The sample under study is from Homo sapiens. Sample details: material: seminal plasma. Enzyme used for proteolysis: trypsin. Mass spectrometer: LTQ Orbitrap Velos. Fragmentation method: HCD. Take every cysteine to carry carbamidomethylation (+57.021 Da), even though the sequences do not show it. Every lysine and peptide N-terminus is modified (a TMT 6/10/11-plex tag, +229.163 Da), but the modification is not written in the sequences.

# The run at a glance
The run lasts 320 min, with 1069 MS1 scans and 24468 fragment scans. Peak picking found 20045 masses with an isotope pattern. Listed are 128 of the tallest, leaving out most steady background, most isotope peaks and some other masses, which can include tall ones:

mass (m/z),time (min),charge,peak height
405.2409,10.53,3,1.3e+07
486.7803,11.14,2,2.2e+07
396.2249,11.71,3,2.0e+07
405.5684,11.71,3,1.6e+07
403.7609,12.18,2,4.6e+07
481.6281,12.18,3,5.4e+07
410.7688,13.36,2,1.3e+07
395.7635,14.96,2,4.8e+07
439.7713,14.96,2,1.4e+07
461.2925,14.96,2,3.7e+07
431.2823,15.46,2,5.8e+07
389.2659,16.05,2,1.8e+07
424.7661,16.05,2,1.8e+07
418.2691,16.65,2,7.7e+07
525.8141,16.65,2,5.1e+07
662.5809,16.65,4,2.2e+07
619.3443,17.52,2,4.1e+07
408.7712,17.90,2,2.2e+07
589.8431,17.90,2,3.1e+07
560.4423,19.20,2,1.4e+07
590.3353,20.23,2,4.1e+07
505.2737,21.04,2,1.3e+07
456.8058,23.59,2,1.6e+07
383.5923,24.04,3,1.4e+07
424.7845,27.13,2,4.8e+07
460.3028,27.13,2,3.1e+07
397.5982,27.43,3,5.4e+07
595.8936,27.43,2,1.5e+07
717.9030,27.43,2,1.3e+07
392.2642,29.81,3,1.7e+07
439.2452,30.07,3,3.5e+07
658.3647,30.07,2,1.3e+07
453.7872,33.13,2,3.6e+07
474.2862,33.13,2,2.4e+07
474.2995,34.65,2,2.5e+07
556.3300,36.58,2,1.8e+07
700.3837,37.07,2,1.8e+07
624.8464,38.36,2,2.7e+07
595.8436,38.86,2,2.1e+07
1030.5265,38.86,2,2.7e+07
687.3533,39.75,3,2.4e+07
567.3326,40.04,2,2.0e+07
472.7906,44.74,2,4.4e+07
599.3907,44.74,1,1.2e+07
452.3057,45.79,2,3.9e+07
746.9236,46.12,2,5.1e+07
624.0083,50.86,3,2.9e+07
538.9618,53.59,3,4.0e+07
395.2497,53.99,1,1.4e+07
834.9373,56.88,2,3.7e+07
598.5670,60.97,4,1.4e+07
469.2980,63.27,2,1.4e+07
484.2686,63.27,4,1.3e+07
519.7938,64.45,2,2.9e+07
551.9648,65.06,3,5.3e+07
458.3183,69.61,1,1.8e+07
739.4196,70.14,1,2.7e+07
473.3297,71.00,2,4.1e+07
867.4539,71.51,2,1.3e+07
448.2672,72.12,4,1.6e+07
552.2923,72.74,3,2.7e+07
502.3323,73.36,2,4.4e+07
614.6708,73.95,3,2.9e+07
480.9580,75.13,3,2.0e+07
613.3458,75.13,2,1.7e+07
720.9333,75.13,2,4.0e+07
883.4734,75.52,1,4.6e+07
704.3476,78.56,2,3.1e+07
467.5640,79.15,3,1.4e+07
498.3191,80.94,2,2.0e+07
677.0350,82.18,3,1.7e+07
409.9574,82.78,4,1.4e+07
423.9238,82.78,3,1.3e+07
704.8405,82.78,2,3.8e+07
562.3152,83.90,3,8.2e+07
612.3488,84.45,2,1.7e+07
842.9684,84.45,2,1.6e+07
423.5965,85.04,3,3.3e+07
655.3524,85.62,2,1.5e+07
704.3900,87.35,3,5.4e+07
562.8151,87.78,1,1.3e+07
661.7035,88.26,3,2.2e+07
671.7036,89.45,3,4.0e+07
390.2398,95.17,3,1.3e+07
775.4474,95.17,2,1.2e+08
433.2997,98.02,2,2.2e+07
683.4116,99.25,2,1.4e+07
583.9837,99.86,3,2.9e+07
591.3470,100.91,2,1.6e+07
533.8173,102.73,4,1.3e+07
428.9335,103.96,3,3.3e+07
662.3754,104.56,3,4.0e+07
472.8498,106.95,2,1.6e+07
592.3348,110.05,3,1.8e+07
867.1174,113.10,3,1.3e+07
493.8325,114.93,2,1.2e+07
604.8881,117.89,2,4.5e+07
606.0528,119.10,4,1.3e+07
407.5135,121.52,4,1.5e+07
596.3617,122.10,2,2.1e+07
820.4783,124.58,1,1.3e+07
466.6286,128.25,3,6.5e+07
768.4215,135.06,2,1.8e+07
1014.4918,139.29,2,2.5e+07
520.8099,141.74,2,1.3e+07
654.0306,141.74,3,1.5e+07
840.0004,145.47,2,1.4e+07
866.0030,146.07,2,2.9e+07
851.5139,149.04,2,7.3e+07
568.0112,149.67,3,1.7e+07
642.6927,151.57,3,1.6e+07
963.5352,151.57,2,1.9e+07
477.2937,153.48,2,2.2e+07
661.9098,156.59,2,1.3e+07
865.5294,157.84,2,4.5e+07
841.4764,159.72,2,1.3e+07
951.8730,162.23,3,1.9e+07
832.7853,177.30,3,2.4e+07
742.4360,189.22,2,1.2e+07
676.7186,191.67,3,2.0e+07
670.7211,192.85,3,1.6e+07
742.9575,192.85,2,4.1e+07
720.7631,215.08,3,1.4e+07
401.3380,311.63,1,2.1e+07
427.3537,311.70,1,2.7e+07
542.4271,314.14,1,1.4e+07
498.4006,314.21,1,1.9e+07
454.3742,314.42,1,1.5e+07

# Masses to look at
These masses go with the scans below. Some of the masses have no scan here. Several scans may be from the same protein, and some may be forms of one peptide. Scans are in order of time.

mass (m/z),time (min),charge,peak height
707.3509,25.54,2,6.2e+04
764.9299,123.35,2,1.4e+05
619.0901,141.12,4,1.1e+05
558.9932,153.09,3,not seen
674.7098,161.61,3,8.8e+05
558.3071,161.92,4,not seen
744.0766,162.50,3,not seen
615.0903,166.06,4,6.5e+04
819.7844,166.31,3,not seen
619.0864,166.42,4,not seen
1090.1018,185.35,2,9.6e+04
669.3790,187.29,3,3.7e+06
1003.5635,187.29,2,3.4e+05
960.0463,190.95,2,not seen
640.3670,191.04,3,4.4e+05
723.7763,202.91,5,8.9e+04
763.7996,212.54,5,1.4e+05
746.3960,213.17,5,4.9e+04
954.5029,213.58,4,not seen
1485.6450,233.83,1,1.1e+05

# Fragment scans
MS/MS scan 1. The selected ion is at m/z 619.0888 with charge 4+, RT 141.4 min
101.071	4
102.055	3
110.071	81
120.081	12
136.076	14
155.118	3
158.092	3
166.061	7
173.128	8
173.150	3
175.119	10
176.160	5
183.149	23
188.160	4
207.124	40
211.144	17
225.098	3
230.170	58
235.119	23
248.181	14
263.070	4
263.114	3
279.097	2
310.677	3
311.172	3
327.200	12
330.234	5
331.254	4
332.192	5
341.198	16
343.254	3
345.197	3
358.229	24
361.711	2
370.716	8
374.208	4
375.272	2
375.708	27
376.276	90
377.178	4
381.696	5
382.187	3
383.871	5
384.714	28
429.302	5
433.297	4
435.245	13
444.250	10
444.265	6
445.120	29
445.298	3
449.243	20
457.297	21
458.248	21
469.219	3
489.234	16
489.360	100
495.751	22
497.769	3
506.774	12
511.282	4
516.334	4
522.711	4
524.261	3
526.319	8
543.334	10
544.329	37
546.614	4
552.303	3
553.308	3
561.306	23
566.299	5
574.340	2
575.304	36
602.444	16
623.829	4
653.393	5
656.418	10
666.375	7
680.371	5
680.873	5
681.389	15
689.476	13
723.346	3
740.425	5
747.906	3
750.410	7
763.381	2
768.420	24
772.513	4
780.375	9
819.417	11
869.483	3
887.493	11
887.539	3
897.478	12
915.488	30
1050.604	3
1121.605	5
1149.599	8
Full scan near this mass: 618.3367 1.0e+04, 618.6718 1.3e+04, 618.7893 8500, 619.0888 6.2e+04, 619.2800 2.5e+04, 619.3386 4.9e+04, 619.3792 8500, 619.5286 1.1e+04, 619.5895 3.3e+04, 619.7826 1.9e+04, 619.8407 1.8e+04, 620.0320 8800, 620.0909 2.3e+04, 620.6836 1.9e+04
Assigned peaks: 489.36 y2; 376.28 y1; 110.07 Imm-H; 230.17 tag ion; 207.12 internal PH-CO; 544.33 b3; 575.30 b8^2; 915.49 b6; 384.71 b5^2; 375.71 b5-H2O^2; 768.42 b5; 358.23 b1; 235.12 internal PH; 183.15 internal PL-CO; 457.30 b2; 458.25 b6^2; 449.24 b6-H2O^2; 211.14 internal PL; 489.23 internal PLYD; 602.44 y3; 341.20 b4^2; 681.39 b4; 136.08 Imm-Y; 689.48 y4; 897.48 b6-H2O; 120.08 Imm-F; 506.77 b7^2; 887.49 a6; 819.42 b12^2; 1149.60 b8; 526.32 b3-H2O; 750.41 b5-H2O; 332.19 b4-H2O^2; 566.30 b8-H2O^2; 330.23 a1; 740.43 a5; 383.87 b8^3; 429.30 a2; 653.39 a4; 1121.61 a8; 680.87 b10^2 isotope; 680.37 b10^2; 623.83 b9^2; 516.33 a3; 101.07 Imm-Q; 546.61 b12^3; 374.21 internal PLY; 263.07 internal DM[Oxidation]; 772.51 y5-CH4SO; 723.35 internal PHPLYD; 887.54 y6-CH4SO; 225.10 internal SH; 382.19 internal FPH; 1050.60 y7-CH4SO; 469.22 internal HSFP; 497.77 b7-H2O^2; 279.10 internal YD
Best hit: QVSHSFPHPLYDM[Oxidation]SLLK (0.99)

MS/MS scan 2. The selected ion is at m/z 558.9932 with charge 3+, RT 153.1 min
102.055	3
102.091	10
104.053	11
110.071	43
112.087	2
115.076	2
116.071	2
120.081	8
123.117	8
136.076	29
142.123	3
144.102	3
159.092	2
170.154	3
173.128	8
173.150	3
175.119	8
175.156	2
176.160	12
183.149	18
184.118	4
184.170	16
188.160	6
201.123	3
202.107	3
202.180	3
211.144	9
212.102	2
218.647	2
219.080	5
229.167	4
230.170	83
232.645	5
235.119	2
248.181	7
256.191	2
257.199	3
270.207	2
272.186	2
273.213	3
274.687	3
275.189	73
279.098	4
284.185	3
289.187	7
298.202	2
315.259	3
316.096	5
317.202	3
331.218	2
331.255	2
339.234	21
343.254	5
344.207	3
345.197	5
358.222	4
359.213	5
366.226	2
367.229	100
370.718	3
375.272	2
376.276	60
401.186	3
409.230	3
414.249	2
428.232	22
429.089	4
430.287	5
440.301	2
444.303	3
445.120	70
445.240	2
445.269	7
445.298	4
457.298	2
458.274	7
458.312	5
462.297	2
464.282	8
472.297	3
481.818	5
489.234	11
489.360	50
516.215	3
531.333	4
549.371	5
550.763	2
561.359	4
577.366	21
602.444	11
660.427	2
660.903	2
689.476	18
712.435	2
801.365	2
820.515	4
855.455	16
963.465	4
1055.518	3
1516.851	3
Relative to scan 1, the neutral mass is about 798.37 Da lighter. The peaks in common include scan 1's y1, y2, y3 and y4.
Assigned peaks: 367.23 b1; 230.17 tag ion; 376.28 y1; 489.36 y2; 110.07 Imm-H; 136.08 Imm-Y; 428.23 b5^2; 577.37 b3; 339.23 a1; 183.15 internal PL-CO; 689.48 y4; 855.46 b5; 104.05 Imm-M; 602.44 y3; 489.23 internal PLYD; 211.14 internal PL; 173.13 internal SL-CO; 464.28 b2; 289.19 b3^2; 549.37 a3; 219.08 internal MS; 232.65 b2^2; 279.10 internal YD; 184.12 b1^2; 820.52 y5; 1055.52 b7-H2O; 201.12 internal SL; 370.72 b4^2
Best hit: HPLYDMSLLK (0.99)

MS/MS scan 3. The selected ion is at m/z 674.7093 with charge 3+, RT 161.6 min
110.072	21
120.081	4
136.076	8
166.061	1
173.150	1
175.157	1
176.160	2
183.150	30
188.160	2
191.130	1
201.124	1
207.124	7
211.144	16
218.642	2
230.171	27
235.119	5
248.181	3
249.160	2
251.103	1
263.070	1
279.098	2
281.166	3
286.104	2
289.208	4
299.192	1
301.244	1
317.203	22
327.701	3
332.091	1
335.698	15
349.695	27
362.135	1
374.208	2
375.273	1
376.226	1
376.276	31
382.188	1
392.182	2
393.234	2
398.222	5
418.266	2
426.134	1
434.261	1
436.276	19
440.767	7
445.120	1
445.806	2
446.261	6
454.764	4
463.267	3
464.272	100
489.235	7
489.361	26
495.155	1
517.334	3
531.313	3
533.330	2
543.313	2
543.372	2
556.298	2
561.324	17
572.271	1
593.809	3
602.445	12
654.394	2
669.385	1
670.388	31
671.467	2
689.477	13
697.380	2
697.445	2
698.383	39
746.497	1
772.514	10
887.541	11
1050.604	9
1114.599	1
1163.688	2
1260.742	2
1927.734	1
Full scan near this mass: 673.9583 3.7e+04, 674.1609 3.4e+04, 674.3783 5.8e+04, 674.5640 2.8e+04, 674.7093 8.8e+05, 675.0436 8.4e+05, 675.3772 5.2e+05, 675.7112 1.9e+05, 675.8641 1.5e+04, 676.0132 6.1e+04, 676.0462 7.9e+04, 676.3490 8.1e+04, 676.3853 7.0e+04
Relative to scan 1, the neutral mass is about 451.22 Da lighter. Shared peaks include scan 1's y1, y2, y3 and y4. Shifted by that mass, divided by the ion's charge: scan 1's b5 to 317.20 (b1 here), b6 to 464.27 (b2 here), b8 to 698.38 (b4 here), b8^2 to 349.70 (b4^2 here), b9^2 to 398.22 (b5^2 here).
Assigned peaks: 464.27 b2; 698.38 b4; 376.28 y1; 670.39 a4; 183.15 internal PL-CO; 349.70 b4^2; 230.17 tag ion; 489.36 y2; 317.20 b1; 110.07 Imm-H; 436.28 a2; 561.32 b3; 211.14 internal PL; 689.48 y4; 602.45 y3; 887.54 y6-CH4SO; 772.51 y5-CH4SO; 1050.60 y7-CH4SO; 136.08 Imm-Y; 489.24 internal PLYD; 207.12 internal PH-CO; 446.26 b2-H2O; 398.22 b5^2; 235.12 internal PH; 454.76 b6^2; 289.21 a1; 120.08 Imm-F; 593.81 b8^2; 671.47 y4-H2O; 1163.69 y8-CH4SO; 392.18 internal LYD; 279.10 internal YD; 374.21 internal PLY; 543.31 b3-H2O; 1260.74 y9-CH4SO; 533.33 a3; 263.07 internal DM[Oxidation]; 426.13 internal YDM[Oxidation]; 382.19 internal FPH; 1114.60 y7; 251.10 internal YD-CO; 201.12 internal SL
Best hit: SFPHPLYDM[Oxidation]SLLK (0.99)

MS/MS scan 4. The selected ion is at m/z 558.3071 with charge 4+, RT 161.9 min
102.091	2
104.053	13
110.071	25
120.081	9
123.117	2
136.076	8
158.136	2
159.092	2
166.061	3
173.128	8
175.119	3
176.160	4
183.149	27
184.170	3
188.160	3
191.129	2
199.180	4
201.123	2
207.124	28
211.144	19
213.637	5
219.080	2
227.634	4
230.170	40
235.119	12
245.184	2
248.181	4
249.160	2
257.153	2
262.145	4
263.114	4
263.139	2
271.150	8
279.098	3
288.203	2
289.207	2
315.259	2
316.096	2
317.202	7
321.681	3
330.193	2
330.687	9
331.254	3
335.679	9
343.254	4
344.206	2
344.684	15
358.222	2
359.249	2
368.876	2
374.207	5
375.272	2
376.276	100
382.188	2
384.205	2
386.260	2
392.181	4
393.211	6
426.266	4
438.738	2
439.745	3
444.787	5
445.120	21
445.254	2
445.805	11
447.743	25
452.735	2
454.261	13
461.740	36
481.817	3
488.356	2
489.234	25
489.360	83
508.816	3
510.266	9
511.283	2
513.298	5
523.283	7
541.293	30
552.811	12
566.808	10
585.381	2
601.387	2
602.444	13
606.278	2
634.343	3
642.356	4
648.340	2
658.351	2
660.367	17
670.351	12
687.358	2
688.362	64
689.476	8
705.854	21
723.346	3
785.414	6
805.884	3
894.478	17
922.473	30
Compared with scan 2, this peptide measures about 555.24 Da heavier. Recurring here: that scan's y1, y2, y3 and y4. Shifted by that mass, divided by the ion's charge: that scan's b1 to 922.47 (b6 here), b1^2 to 461.74 (b6^2 here), b2^2 to 510.27 (b7^2 here), b3^2 to 566.81 (b8^2 here), b4^2 to 648.34 (b9^2 here).
Assigned peaks: 376.28 y1; 489.36 y2; 688.36 b4; 230.17 tag ion; 461.74 b6^2; 922.47 b6; 541.29 b3; 207.12 internal PH-CO; 183.15 internal PL-CO; 489.23 internal PLYD; 110.07 Imm-H; 705.85 b10^2; 211.14 internal PL; 894.48 a6; 660.37 a4; 344.68 b4^2; 454.26 b2; 104.05 Imm-M; 602.44 y3; 670.35 b4-H2O; 235.12 internal PH; 566.81 b8^2; 335.68 b4-H2O^2; 510.27 b7^2; 120.08 Imm-F; 689.48 y4; 173.13 internal SL-CO; 136.08 Imm-Y; 271.15 b3^2; 523.28 b3-H2O; 317.20 b1; 785.41 b5; 393.21 b5^2; 513.30 a3; 374.21 internal PLY; 426.27 a2; 262.15 b3-H2O^2; 227.63 b2^2; 392.18 internal LYD; 279.10 internal YD; 723.35 internal PHPLYD; 805.88 b12-H2O^2; 648.34 b9^2; 201.12 internal SL; 452.74 b6-H2O^2; 289.21 a1; 219.08 internal MS; 384.21 b5-H2O^2; 245.18 y2^2; 382.19 internal FPH; 359.25 y1-NH3; 445.25 internal PHPL
Best hit: SHSFPHPLYDMSLLK (0.99)

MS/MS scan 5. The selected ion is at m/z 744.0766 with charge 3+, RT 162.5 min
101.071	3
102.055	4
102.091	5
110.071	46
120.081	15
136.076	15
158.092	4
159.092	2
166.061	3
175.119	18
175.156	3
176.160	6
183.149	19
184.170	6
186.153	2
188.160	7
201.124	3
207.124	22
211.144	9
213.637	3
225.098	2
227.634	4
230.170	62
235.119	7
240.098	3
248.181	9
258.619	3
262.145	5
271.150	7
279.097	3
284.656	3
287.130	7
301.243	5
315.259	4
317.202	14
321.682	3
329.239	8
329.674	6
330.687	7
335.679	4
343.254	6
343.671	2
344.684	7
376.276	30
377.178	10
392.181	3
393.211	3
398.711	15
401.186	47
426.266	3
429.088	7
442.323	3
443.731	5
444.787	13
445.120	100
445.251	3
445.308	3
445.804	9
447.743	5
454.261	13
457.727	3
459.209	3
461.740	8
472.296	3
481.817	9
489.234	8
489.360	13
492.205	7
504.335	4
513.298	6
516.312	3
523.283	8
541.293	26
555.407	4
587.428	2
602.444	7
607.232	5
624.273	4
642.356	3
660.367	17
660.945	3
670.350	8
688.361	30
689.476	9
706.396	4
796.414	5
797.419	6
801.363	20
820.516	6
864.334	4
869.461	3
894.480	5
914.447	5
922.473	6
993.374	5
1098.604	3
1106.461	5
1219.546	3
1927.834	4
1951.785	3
The same neutral mass as scan 4, in a different charge state. Recurring here: that scan's b4^2, b5^2, b6, b6^2, y1, y2, y3 and y4.
Assigned peaks: 230.17 tag ion; 110.07 Imm-H; 376.28 y1; 688.36 b4; 541.29 b3; 660.37 a4; 120.08 Imm-F; 136.08 Imm-Y; 317.20 b1; 454.26 b2; 489.36 y2; 689.48 y4; 670.35 b4-H2O; 489.23 internal PLYD; 523.28 b3-H2O; 461.74 b6^2; 271.15 b3^2; 344.68 b4^2; 602.44 y3; 513.30 a3; 820.52 y5; 922.47 b6; 894.48 a6; 262.15 b3-H2O^2; 227.63 b2^2; 335.68 b4-H2O^2; 1098.60 y7; 426.27 a2; 393.21 b5^2; 392.18 internal LYD; 445.25 internal MSLL
Best hit: SHSFPHPLYDMSLLK (0.99)

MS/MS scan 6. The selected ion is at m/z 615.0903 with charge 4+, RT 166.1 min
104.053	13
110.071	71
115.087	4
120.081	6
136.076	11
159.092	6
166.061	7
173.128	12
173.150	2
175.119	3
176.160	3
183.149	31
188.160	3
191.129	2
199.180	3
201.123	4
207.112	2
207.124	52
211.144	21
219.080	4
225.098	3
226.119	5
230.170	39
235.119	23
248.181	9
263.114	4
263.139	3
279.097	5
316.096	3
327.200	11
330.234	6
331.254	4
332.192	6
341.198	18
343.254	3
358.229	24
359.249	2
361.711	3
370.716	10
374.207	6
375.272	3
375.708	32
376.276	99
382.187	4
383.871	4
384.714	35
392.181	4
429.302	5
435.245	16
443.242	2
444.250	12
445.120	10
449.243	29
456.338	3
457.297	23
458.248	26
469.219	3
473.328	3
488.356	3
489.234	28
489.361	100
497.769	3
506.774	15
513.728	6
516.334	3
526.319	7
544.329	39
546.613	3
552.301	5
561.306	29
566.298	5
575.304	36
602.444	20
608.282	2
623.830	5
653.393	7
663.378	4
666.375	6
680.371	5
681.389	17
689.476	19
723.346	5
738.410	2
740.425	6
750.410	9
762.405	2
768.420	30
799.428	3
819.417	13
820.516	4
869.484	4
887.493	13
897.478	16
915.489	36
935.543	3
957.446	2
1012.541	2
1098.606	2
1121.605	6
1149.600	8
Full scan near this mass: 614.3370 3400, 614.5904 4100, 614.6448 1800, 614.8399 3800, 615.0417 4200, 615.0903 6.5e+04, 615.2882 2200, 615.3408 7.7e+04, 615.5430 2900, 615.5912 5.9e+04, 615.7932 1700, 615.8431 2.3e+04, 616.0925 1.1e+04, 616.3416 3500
Against scan 1, this peptide measures about 15.99 Da lighter. Recurring here: scan 1's b9^2, b10^2, b12^2, b12^3, y1, y2, y3 and y4.
Assigned peaks: 489.36 y2; 376.28 y1; 110.07 Imm-H; 207.12 internal PH-CO; 230.17 tag ion; 544.33 b3; 575.30 b8^2; 915.49 b6; 384.71 b5^2; 375.71 b5-H2O^2; 183.15 internal PL-CO; 768.42 b5; 449.24 b6-H2O^2; 489.23 internal PLYD; 458.25 b6^2; 358.23 b1; 235.12 internal PH; 457.30 b2; 211.14 internal PL; 602.44 y3; 689.48 y4; 341.20 b4^2; 681.39 b4; 897.48 b6-H2O; 506.77 b7^2; 104.05 Imm-M; 887.49 a6; 819.42 b12^2; 173.13 internal SL-CO; 136.08 Imm-Y; 750.41 b5-H2O; 1149.60 b8; 653.39 a4; 526.32 b3-H2O; 740.43 a5; 120.08 Imm-F; 374.21 internal PLY; 330.23 a1; 332.19 b4-H2O^2; 1121.61 a8; 680.37 b10^2; 723.35 internal PHPLYD; 566.30 b8-H2O^2; 429.30 a2; 279.10 internal YD; 623.83 b9^2; 382.19 internal FPH; 392.18 internal LYD; 219.08 internal MS; 663.38 b4-H2O; 820.52 y5; 201.12 internal SL; 383.87 b8^3; 469.22 internal HSFP; 516.33 a3; 497.77 b7-H2O^2; 546.61 b12^3; 225.10 internal SH; 935.54 y6; 1098.61 y7; 359.25 y1-NH3; 1012.54 b7
Best hit: QVSHSFPHPLYDMSLLK (0.99)

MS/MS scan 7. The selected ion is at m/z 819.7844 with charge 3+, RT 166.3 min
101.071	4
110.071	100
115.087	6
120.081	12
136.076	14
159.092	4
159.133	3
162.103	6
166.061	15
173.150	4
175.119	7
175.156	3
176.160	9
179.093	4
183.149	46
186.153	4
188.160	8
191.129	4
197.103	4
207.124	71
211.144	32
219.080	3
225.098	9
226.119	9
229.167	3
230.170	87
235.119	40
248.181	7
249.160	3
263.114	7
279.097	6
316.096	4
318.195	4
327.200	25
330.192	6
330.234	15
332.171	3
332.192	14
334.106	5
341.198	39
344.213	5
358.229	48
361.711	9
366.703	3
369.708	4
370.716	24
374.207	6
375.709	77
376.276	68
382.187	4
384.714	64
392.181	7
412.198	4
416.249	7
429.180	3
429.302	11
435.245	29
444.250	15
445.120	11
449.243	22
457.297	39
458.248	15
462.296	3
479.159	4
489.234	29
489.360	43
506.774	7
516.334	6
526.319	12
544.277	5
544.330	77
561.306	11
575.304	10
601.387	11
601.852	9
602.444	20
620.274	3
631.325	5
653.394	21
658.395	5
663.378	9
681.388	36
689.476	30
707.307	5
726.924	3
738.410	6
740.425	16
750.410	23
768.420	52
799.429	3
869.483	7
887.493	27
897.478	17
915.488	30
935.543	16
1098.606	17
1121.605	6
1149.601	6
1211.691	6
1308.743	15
The same neutral mass as scan 6, at another charge and at about the same time. The peaks in common include scan 6's b8, b8^2, y1, y2, y3, y4, y6 and y7.
Assigned peaks: 110.07 Imm-H; 230.17 tag ion; 375.71 b5-H2O^2; 544.33 b3; 207.12 internal PH-CO; 376.28 y1; 384.71 b5^2; 768.42 b5; 358.23 b1; 183.15 internal PL-CO; 489.36 y2; 235.12 internal PH; 457.30 b2; 341.20 b4^2; 681.39 b4; 211.14 internal PL; 689.48 y4; 915.49 b6; 489.23 internal PLYD; 887.49 a6; 750.41 b5-H2O; 449.24 b6-H2O^2; 653.39 a4; 602.44 y3; 1098.61 y7; 897.48 b6-H2O; 935.54 y6; 740.43 a5; 1308.74 y9; 330.23 a1; 458.25 b6^2; 332.19 b4-H2O^2; 136.08 Imm-Y; 526.32 b3-H2O; 120.08 Imm-F; 429.30 a2; 575.30 b8^2; 663.38 b4-H2O; 225.10 internal SH; 506.77 b7^2; 392.18 internal LYD; 1149.60 b8; 279.10 internal YD; 374.21 internal PLY; 516.33 a3; 1211.69 y8; 1121.61 a8; 707.31 internal PLYDMS; 334.11 internal DMS; 382.19 internal FPH; 101.07 Imm-Q; 316.10 internal DMS-H2O; 197.10 internal SH-CO; 219.08 internal MS; 620.27 internal PLYDM; 332.17 internal PHP
Best hit: QVSHSFPHPLYDMSLLK (0.99)

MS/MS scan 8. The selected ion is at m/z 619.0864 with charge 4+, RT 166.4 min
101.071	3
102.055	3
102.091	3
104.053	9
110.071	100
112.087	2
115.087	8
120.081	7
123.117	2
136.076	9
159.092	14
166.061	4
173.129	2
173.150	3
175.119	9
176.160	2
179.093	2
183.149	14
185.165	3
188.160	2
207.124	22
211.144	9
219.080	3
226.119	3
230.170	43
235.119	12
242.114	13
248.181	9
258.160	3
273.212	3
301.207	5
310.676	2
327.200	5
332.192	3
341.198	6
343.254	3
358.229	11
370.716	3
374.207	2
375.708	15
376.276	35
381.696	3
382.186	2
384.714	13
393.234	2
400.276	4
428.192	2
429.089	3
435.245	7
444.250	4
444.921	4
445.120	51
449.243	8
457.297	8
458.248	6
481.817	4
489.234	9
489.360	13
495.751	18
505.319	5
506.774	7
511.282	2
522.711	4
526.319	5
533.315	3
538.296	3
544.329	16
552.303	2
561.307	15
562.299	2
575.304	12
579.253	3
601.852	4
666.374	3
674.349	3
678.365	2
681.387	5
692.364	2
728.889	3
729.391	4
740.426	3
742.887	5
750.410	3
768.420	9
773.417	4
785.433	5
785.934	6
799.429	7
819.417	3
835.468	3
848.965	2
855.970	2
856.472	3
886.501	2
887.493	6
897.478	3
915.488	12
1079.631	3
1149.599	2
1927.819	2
The same precursor as scan 1, but 25 min later. Shared peaks include that scan's b6, b6^2, b7^2, b8, b8^2, b12^2, y1 and y2.
Assigned peaks: 110.07 Imm-H; 230.17 tag ion; 376.28 y1; 207.12 internal PH-CO; 544.33 b3; 375.71 b5-H2O^2; 183.15 internal PL-CO; 489.36 y2; 384.71 b5^2; 235.12 internal PH; 575.30 b8^2; 915.49 b6; 358.23 b1; 768.42 b5; 489.23 internal PLYD; 104.05 Imm-M; 136.08 Imm-Y; 211.14 internal PL; 457.30 b2; 449.24 b6-H2O^2; 506.77 b7^2; 120.08 Imm-F; 341.20 b4^2; 887.49 a6; 458.25 b6^2; 526.32 b3-H2O; 681.39 b4; 750.41 b5-H2O; 897.48 b6-H2O; 740.43 a5; 101.07 Imm-Q; 332.19 b4-H2O^2; 819.42 b12^2; 374.21 internal PLY; 1149.60 b8; 382.19 internal FPH
Best hit: QVSHSFPHPLYDM[Oxidation]SLLK (0.99)

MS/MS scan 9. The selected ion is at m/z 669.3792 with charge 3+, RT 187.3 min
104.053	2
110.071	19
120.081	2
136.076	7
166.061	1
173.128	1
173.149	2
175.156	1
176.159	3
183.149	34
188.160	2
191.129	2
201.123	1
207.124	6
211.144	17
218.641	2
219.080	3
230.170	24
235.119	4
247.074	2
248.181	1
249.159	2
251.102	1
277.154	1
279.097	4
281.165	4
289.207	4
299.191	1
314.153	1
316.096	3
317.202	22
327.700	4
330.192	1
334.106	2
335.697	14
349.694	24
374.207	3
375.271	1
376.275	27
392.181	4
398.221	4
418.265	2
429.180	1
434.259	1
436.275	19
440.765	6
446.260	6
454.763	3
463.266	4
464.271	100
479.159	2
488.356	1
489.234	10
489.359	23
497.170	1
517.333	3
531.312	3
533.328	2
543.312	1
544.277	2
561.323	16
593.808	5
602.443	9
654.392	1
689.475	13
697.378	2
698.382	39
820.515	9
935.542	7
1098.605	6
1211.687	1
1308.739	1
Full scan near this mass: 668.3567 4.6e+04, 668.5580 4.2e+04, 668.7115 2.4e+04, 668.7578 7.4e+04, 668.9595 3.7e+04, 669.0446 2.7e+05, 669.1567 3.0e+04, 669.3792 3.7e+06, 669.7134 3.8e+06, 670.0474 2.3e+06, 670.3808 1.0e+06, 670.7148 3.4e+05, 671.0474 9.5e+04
Relative to scan 3, this peptide measures about 15.99 Da lighter. Shared peaks include that scan's b4^2, b5^2, b6^2, b8^2, y1, y2, y3 and y4. Moved by the same mass: scan 3's y7 to 1098.61.
Assigned peaks: 464.27 b2; 698.38 b4; 183.15 internal PL-CO; 376.28 y1; 349.69 b4^2; 230.17 tag ion; 489.36 y2; 317.20 b1; 110.07 Imm-H; 436.28 a2; 211.14 internal PL; 561.32 b3; 689.48 y4; 489.23 internal PLYD; 602.44 y3; 820.52 y5; 935.54 y6; 136.08 Imm-Y; 207.12 internal PH-CO; 1098.61 y7; 446.26 b2-H2O; 593.81 b8^2; 398.22 b5^2; 279.10 internal YD; 235.12 internal PH; 392.18 internal LYD; 289.21 a1; 316.10 internal DMS-H2O; 374.21 internal PLY; 454.76 b6^2; 219.08 internal MS; 334.11 internal DMS; 249.16 internal LY-CO; 104.05 Imm-M; 120.08 Imm-F; 247.07 internal DM; 533.33 a3; 543.31 b3-H2O; 173.13 internal SL-CO; 497.17 internal YDMS; 251.10 internal YD-CO; 1211.69 y8; 1308.74 y9; 201.12 internal SL; 277.15 internal LY
Best hit: SFPHPLYDMSLLK (0.99)

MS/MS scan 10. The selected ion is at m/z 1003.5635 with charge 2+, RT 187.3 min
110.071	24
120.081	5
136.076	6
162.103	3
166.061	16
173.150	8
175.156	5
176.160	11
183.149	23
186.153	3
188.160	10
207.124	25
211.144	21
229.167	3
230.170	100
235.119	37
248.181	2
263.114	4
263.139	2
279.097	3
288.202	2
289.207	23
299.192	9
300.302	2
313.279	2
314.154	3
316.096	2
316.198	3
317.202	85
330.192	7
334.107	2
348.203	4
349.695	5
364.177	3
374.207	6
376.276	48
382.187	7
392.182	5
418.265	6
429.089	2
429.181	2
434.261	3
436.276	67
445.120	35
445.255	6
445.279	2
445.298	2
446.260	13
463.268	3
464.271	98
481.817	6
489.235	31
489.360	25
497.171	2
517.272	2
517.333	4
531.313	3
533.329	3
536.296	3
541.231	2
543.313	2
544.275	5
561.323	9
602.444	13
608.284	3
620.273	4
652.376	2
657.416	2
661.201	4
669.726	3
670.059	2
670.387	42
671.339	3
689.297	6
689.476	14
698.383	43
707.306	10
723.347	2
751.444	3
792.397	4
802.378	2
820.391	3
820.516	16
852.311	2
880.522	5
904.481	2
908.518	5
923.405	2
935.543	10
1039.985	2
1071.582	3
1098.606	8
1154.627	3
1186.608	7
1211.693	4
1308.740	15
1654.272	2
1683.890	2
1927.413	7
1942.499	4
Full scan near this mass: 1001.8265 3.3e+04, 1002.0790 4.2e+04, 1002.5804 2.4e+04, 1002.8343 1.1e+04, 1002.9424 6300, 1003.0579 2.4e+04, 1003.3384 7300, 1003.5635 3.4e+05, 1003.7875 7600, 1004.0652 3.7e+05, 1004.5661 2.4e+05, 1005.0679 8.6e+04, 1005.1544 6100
Same neutral mass as scan 9, in a different charge state and at about the same time. Recurring here: that scan's y2, y3, y4, y5, y6, y7, y8 and y9.
Assigned peaks: 230.17 tag ion; 464.27 b2; 317.20 b1; 436.28 a2; 376.28 y1; 698.38 b4; 670.39 a4; 235.12 internal PH; 489.24 internal PLYD; 207.12 internal PH-CO; 489.36 y2; 110.07 Imm-H; 289.21 a1; 183.15 internal PL-CO; 211.14 internal PL; 820.52 y5; 1308.74 y9; 689.48 y4; 602.44 y3; 446.26 b2-H2O; 935.54 y6; 707.31 internal PLYDMS; 561.32 b3; 1098.61 y7; 1186.61 b8; 382.19 internal FPH; 136.08 Imm-Y; 445.26 internal PHPL; 374.21 internal PLY; 880.52 a6; 120.08 Imm-F; 908.52 b6; 392.18 internal LYD; 620.27 internal PLYDM; 1211.69 y8; 348.20 internal HPL; 536.30 b7^2; 279.10 internal YD; 533.33 a3; 1071.58 b7; 723.35 internal PHPLYD; 316.10 internal DMS-H2O; 334.11 internal DMS; 497.17 internal YDMS; 543.31 b3-H2O
Best hit: SFPHPLYDMSLLK (0.99)

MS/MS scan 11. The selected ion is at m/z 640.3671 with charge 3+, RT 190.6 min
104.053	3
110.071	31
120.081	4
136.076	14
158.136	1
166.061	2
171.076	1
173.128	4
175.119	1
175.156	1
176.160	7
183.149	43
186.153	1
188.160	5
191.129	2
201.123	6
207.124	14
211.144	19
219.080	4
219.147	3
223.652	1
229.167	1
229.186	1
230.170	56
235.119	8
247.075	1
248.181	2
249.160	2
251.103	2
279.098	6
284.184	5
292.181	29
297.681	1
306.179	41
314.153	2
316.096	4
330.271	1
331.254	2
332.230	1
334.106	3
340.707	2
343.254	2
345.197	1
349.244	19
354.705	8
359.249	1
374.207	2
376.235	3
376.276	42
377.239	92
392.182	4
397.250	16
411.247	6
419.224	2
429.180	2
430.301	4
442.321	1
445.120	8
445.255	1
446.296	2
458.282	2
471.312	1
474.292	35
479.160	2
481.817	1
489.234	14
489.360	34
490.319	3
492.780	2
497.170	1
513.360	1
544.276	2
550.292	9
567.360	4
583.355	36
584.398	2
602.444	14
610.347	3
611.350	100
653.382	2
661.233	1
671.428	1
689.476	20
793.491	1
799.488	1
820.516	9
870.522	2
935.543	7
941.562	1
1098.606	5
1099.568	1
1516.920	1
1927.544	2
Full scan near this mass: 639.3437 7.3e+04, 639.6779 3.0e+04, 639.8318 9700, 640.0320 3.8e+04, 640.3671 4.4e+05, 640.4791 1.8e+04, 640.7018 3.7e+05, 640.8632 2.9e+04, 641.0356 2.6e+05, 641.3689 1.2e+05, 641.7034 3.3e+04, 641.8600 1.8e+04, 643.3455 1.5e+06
Relative to scan 10, this peptide measures about 87.03 Da lighter. The peaks in common include scan 10's y1, y2, y3, y4, y5, y6 and y7. Shifted by that mass, divided by the ion's charge: scan 10's b2 to 377.24 (b1 here), b3 to 474.29 (b2 here), b4 to 611.35 (b3 here), b7^2 to 492.78 (b6^2 here), b8 to 1099.57 (b7 here).
Assigned peaks: 611.35 b3; 377.24 b1; 230.17 tag ion; 183.15 internal PL-CO; 376.28 y1; 306.18 b3^2; 583.36 a3; 474.29 b2; 489.36 y2; 110.07 Imm-H; 689.48 y4; 349.24 a1; 211.14 internal PL; 207.12 internal PH-CO; 602.44 y3; 489.23 internal PLYD; 136.08 Imm-Y; 550.29 b7^2; 820.52 y5; 235.12 internal PH; 354.71 b4^2; 935.54 y6; 279.10 internal YD; 411.25 b5^2; 201.12 internal SL; 1098.61 y7; 316.10 internal DMS-H2O; 392.18 internal LYD; 219.08 internal MS; 120.08 Imm-F; 173.13 internal SL-CO; 104.05 Imm-M; 334.11 internal DMS; 251.10 internal YD-CO; 374.21 internal PLY; 492.78 b6^2; 446.30 a2; 247.08 internal DM; 1099.57 b7; 497.17 internal YDMS; 359.25 y1-NH3; 445.26 internal PHPL
Best hit: FPHPLYDMSLLK (0.99)

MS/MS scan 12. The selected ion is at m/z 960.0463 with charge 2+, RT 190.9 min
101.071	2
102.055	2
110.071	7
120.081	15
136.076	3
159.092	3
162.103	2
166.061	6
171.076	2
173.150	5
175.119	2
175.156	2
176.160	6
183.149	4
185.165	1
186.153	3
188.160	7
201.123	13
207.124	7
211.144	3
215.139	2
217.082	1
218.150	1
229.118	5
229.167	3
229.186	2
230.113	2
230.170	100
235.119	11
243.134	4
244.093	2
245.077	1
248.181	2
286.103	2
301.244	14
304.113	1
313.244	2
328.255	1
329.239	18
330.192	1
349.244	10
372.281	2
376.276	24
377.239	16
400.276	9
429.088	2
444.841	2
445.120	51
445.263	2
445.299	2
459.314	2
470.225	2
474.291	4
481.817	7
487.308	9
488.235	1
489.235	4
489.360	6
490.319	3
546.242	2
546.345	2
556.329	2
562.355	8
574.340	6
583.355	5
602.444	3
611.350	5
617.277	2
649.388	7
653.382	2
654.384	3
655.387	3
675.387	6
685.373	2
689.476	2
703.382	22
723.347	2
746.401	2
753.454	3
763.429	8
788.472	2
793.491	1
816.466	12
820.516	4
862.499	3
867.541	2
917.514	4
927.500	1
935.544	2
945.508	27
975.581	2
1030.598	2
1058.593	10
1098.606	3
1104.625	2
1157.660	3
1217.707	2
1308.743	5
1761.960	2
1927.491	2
Same neutral mass as scan 11, in a different charge state and at about the same time. Recurring here: that scan's b3, y1, y2, y3, y4, y5, y6 and y7.
Assigned peaks: 230.17 tag ion; 376.28 y1; 377.24 b1; 120.08 Imm-F; 349.24 a1; 110.07 Imm-H; 489.36 y2; 611.35 b3; 1308.74 y9; 583.36 a3; 820.52 y5; 474.29 b2; 136.08 Imm-Y; 1098.61 y7; 602.44 y3; 689.48 y4; 935.54 y6
Best hit: FPHPLYDMSLLK (0.99)

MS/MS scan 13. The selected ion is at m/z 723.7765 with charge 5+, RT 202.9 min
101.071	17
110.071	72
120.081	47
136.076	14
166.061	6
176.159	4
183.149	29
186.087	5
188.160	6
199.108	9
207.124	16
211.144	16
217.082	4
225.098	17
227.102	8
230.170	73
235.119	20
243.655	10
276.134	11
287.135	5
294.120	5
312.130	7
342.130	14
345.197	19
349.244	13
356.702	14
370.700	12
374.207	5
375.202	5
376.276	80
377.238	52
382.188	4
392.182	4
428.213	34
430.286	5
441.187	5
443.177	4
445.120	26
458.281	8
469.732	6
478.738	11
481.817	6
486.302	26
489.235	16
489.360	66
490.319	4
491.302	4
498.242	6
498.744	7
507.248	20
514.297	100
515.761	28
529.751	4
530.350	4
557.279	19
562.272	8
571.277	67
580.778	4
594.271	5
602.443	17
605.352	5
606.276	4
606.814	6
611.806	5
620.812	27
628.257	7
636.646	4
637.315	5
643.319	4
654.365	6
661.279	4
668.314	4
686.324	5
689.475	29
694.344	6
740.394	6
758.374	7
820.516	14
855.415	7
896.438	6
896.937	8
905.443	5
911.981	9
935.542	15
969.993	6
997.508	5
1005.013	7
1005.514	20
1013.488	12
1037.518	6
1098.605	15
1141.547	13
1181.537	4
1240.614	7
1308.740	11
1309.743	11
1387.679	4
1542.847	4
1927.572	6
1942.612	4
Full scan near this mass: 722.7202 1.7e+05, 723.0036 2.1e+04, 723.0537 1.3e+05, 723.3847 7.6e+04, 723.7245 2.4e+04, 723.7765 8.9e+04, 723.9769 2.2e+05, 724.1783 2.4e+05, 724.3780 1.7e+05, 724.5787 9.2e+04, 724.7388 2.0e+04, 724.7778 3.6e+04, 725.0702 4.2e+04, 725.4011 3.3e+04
Against scan 6, this peptide measures about 1157.51 Da heavier. Shared peaks include scan 6's y1, y2, y3, y4, y5, y6 and y7.
Assigned peaks: 514.30 b2; 376.28 y1; 230.17 tag ion; 110.07 Imm-H; 571.28 b8^2; 489.36 y2; 377.24 b1; 120.08 Imm-F; 428.21 b5^2; 183.15 internal PL-CO; 689.48 y4; 620.81 b9^2; 486.30 a2; 235.12 internal HP; 507.25 b7^2; 101.07 Imm-Q; 602.44 y3; 225.10 internal SH; 211.14 internal PL; 207.12 internal HP-CO; 489.24 internal PLYD; 935.54 y6; 1098.61 y7; 342.13 internal PED; 820.52 y5; 136.08 Imm-Y; 349.24 a1; 1141.55 b8; 370.70 b4^2; 1013.49 b7; 276.13 internal FQ; 1309.74 y9 isotope; 478.74 b6^2; 1308.74 y9; 199.11 internal PE-CO; 227.10 internal PE; 562.27 b8-H2O^2; 628.26 internal PEDTGQ; 498.74 b7-H2O^2 isotope; 312.13 internal SHS; 758.37 b11^2; 855.42 b5; 1240.61 b9; 498.24 b7-H2O^2; 469.73 b6-H2O^2; 694.34 b10^2; 740.39 b4; 186.09 internal GQ; 611.81 b9-H2O^2; 374.21 internal PLY; 375.20 internal QVF; 294.12 internal SHS-H2O; 287.14 internal TGQ; 443.18 internal PEDT; 382.19 internal FPH; 217.08 internal DT; 1387.68 b10; 1542.85 y11; 392.18 internal LYD
Best hit: FHPEDTGQVFQVSHSFPHPLYDMSLLK (0.99)

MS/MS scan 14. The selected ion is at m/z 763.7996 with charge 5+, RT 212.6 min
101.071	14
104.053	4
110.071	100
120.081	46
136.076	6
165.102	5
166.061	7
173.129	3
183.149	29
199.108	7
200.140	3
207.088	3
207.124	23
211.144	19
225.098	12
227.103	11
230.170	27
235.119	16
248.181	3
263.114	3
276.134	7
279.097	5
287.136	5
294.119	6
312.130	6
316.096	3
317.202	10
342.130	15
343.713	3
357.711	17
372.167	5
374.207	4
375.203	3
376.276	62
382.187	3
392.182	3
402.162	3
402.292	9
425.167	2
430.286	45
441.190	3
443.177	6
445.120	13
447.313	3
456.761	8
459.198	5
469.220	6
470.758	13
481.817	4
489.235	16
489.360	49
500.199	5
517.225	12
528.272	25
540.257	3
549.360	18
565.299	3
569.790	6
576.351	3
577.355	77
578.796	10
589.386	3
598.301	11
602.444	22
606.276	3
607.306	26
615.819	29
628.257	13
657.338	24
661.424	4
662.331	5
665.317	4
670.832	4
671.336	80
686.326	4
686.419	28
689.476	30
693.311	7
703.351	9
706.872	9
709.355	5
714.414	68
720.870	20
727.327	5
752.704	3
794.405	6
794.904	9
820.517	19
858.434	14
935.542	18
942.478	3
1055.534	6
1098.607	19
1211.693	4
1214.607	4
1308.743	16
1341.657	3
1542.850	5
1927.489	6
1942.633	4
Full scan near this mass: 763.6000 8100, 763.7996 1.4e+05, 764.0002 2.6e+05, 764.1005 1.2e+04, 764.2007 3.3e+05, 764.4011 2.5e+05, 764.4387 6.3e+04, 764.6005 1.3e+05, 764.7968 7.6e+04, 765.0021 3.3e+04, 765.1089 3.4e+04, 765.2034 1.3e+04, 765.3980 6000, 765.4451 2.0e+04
Relative to scan 13, the neutral mass is about 200.12 Da heavier. Recurring here: that scan's y2, y3, y4, y5, y6, y7, y9 and y11. Moved by the same mass, divided by the ion's charge: that scan's b1 to 577.36 (b3 here), b2 to 714.41 (b4 here), b4^2 to 470.76 (b6^2 here), b5 to 1055.53 (b7 here), b5^2 to 528.27 (b7^2 here).
Assigned peaks: 110.07 Imm-H; 671.34 b10^2; 577.36 b3; 714.41 b4; 376.28 y1; 489.36 y2; 120.08 Imm-F; 430.29 b2; 689.48 y4; 183.15 internal PL-CO; 686.42 a4; 230.17 tag ion; 607.31 b9^2; 528.27 b7^2; 207.12 internal HP-CO; 602.44 y3; 720.87 b11^2; 1098.61 y7; 820.52 y5; 211.14 internal PL; 549.36 a3; 935.54 y6; 357.71 b4^2; 235.12 internal HP; 1308.74 y9; 489.24 internal PLYD; 342.13 internal PED; 101.07 Imm-Q; 858.43 b13^2; 470.76 b6^2; 628.26 internal PEDTGQ; 225.10 internal SH; 598.30 b9-H2O^2; 227.10 internal PE; 317.20 b1; 578.80 b8^2; 402.29 a2; 794.90 b12^2 isotope; 276.13 internal FQ; 199.11 internal PE-CO; 443.18 internal PEDT; 1055.53 b7; 294.12 internal SHS-H2O; 569.79 b8-H2O^2; 794.41 b12^2; 136.08 Imm-Y; 312.13 internal SHS; 469.22 internal HSFP; 662.33 b10-H2O^2; 709.36 b17^3; 500.20 internal PEDTG; 372.17 internal HSF; 279.10 internal YD; 459.20 internal SHSF; 287.14 internal TGQ; 1542.85 y11; 374.21 internal PLY; 1211.69 y8; 104.05 Imm-M; 1341.66 b10; 402.16 internal DTGQ; 382.19 internal FHP; 942.48 b15-H2O^2; 375.20 internal QVF; 392.18 internal LYD; 207.09 internal SH-H2O
Best hit: SLFHPEDTGQVFQVSHSFPHPLYDMSLLK (0.99)

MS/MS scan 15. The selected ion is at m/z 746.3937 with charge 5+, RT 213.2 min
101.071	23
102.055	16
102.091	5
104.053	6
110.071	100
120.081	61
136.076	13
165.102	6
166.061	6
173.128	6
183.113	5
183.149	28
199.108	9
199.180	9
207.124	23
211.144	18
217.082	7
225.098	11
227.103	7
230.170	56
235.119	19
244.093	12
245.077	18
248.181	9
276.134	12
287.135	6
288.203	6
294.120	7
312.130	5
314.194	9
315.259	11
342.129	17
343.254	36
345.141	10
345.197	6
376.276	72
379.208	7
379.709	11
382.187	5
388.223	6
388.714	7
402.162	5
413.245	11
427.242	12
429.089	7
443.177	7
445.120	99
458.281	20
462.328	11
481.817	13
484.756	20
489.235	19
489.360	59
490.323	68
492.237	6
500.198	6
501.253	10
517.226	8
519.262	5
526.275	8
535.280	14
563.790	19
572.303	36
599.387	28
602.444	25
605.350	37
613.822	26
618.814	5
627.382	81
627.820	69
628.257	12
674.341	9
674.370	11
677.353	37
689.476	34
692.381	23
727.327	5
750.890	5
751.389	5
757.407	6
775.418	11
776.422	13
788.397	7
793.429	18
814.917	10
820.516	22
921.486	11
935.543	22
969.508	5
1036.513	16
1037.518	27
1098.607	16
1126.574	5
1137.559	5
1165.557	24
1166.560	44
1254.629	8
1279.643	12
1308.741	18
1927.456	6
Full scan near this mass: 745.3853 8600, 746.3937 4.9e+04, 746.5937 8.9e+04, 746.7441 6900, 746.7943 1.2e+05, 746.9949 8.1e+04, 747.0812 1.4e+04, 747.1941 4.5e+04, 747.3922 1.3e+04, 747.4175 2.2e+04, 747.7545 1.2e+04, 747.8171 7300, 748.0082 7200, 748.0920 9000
Relative to scan 14, this peptide measures about 87.03 Da lighter. Shared peaks include that scan's y1, y2, y3, y4, y5, y6, y7 and y9. Moved by the same mass, divided by the ion's charge: scan 14's b2 to 343.25 (b1 here), b3 to 490.32 (b2 here), b4 to 627.38 (b3 here), b4^2 to 314.19 (b3^2 here), b6^2 to 427.24 (b5^2 here).
Assigned peaks: 110.07 Imm-H; 627.38 b3; 376.28 y1; 627.82 b9^2; 490.32 b2; 120.08 Imm-F; 489.36 y2; 230.17 tag ion; 677.35 b10^2; 343.25 b1; 689.48 y4; 183.15 internal PL-CO; 599.39 a3; 602.44 y3; 207.12 internal HP-CO; 101.07 Imm-Q; 935.54 y6; 820.52 y5; 484.76 b6^2; 489.24 internal PLYD; 563.79 b8^2; 235.12 internal HP; 211.14 internal PL; 1308.74 y9; 245.08 internal ED; 342.13 internal PED; 102.06 Imm-E; 1098.61 y7; 535.28 b7^2; 136.08 Imm-Y; 427.24 b5^2; 276.13 internal FQ; 628.26 internal PEDTGQ; 462.33 a2; 315.26 a1; 225.10 internal SH; 814.92 b12^2; 199.11 internal PE-CO; 314.19 b3^2; 1254.63 b9; 526.28 b7-H2O^2; 443.18 internal PEDT; 227.10 internal PE; 294.12 internal SHS-H2O; 217.08 internal DT; 104.05 Imm-M; 287.14 internal TGQ; 500.20 internal PEDTG; 1126.57 b8; 751.39 b11^2 isotope; 402.16 internal DTGQ; 618.81 b9-H2O^2; 750.89 b11^2; 312.13 internal SHS; 382.19 internal FHP
Best hit: LFHPEDTGQVFQVSHSFPHPLYDMSLLK (0.99)

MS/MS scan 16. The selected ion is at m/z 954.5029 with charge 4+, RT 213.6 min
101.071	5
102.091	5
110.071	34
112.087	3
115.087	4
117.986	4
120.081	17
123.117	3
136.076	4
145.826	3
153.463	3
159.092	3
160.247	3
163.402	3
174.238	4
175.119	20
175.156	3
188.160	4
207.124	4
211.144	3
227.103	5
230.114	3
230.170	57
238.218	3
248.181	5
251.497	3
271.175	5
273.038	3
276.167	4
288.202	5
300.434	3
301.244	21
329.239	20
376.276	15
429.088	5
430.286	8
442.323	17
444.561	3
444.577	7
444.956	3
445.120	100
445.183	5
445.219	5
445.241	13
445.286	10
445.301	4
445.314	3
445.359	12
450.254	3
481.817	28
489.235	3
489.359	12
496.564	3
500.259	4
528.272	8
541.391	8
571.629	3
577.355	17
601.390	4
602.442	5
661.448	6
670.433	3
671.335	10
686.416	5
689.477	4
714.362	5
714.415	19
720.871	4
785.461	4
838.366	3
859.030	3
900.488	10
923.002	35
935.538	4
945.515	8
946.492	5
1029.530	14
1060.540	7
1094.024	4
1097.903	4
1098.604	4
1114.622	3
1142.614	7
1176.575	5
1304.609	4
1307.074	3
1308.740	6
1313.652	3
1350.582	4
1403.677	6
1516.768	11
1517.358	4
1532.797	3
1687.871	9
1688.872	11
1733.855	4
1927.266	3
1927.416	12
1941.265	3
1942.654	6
Same neutral mass as scan 14, at another charge. Recurring here: that scan's b11^2, y1, y2, y3, y4, y6, y7 and y9.
Assigned peaks: 230.17 tag ion; 110.07 Imm-H; 714.42 b4; 120.08 Imm-F; 577.36 b3; 376.28 y1; 489.36 y2; 671.34 b10^2; 528.27 b7^2; 430.29 b2; 1308.74 y9; 686.42 a4; 602.44 y3; 101.07 Imm-Q; 1176.58 b19-H2O^2; 689.48 y4; 136.08 Imm-Y; 720.87 b11^2; 1098.60 y7; 935.54 y6; 489.24 internal PLYD
Best hit: SLFHPEDTGQVFQVSHSFPHPLYDMSLLK (0.90)

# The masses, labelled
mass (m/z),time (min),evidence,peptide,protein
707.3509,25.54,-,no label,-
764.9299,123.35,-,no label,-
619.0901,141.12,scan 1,QVSHSFPHPLYDM[Oxidation]SLLK,KLK3
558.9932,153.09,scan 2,HPLYDMSLLK,KLK3
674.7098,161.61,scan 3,SFPHPLYDM[Oxidation]SLLK,KLK3
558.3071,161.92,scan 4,SHSFPHPLYDMSLLK,KLK3
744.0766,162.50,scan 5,SHSFPHPLYDMSLLK,KLK3
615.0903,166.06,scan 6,QVSHSFPHPLYDMSLLK,KLK3
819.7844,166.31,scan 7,QVSHSFPHPLYDMSLLK,KLK3
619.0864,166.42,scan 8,QVSHSFPHPLYDM[Oxidation]SLLK,KLK3
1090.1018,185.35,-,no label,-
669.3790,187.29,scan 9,SFPHPLYDMSLLK,KLK3
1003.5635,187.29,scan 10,SFPHPLYDMSLLK,KLK3
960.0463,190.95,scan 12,FPHPLYDMSLLK,KLK3
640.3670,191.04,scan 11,FPHPLYDMSLLK,KLK3
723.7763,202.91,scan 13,FHPEDTGQVFQVSHSFPHPLYDMSLLK,KLK3
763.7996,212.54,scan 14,SLFHPEDTGQVFQVSHSFPHPLYDMSLLK,KLK3
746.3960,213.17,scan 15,LFHPEDTGQVFQVSHSFPHPLYDMSLLK,KLK3
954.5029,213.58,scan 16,SLFHPEDTGQVFQVSHSFPHPLYDMSLLK,KLK3
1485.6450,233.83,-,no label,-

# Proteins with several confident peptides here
- Scans 1, 2, 3, 4, 5, 6, 7, 8, 9, 10, 11, 12, 13, 14, 15 and 16: 8 peptides of Prostate-specific antigen (KLK3, P07288). These scans cover residues 79-107 of its 261 residues.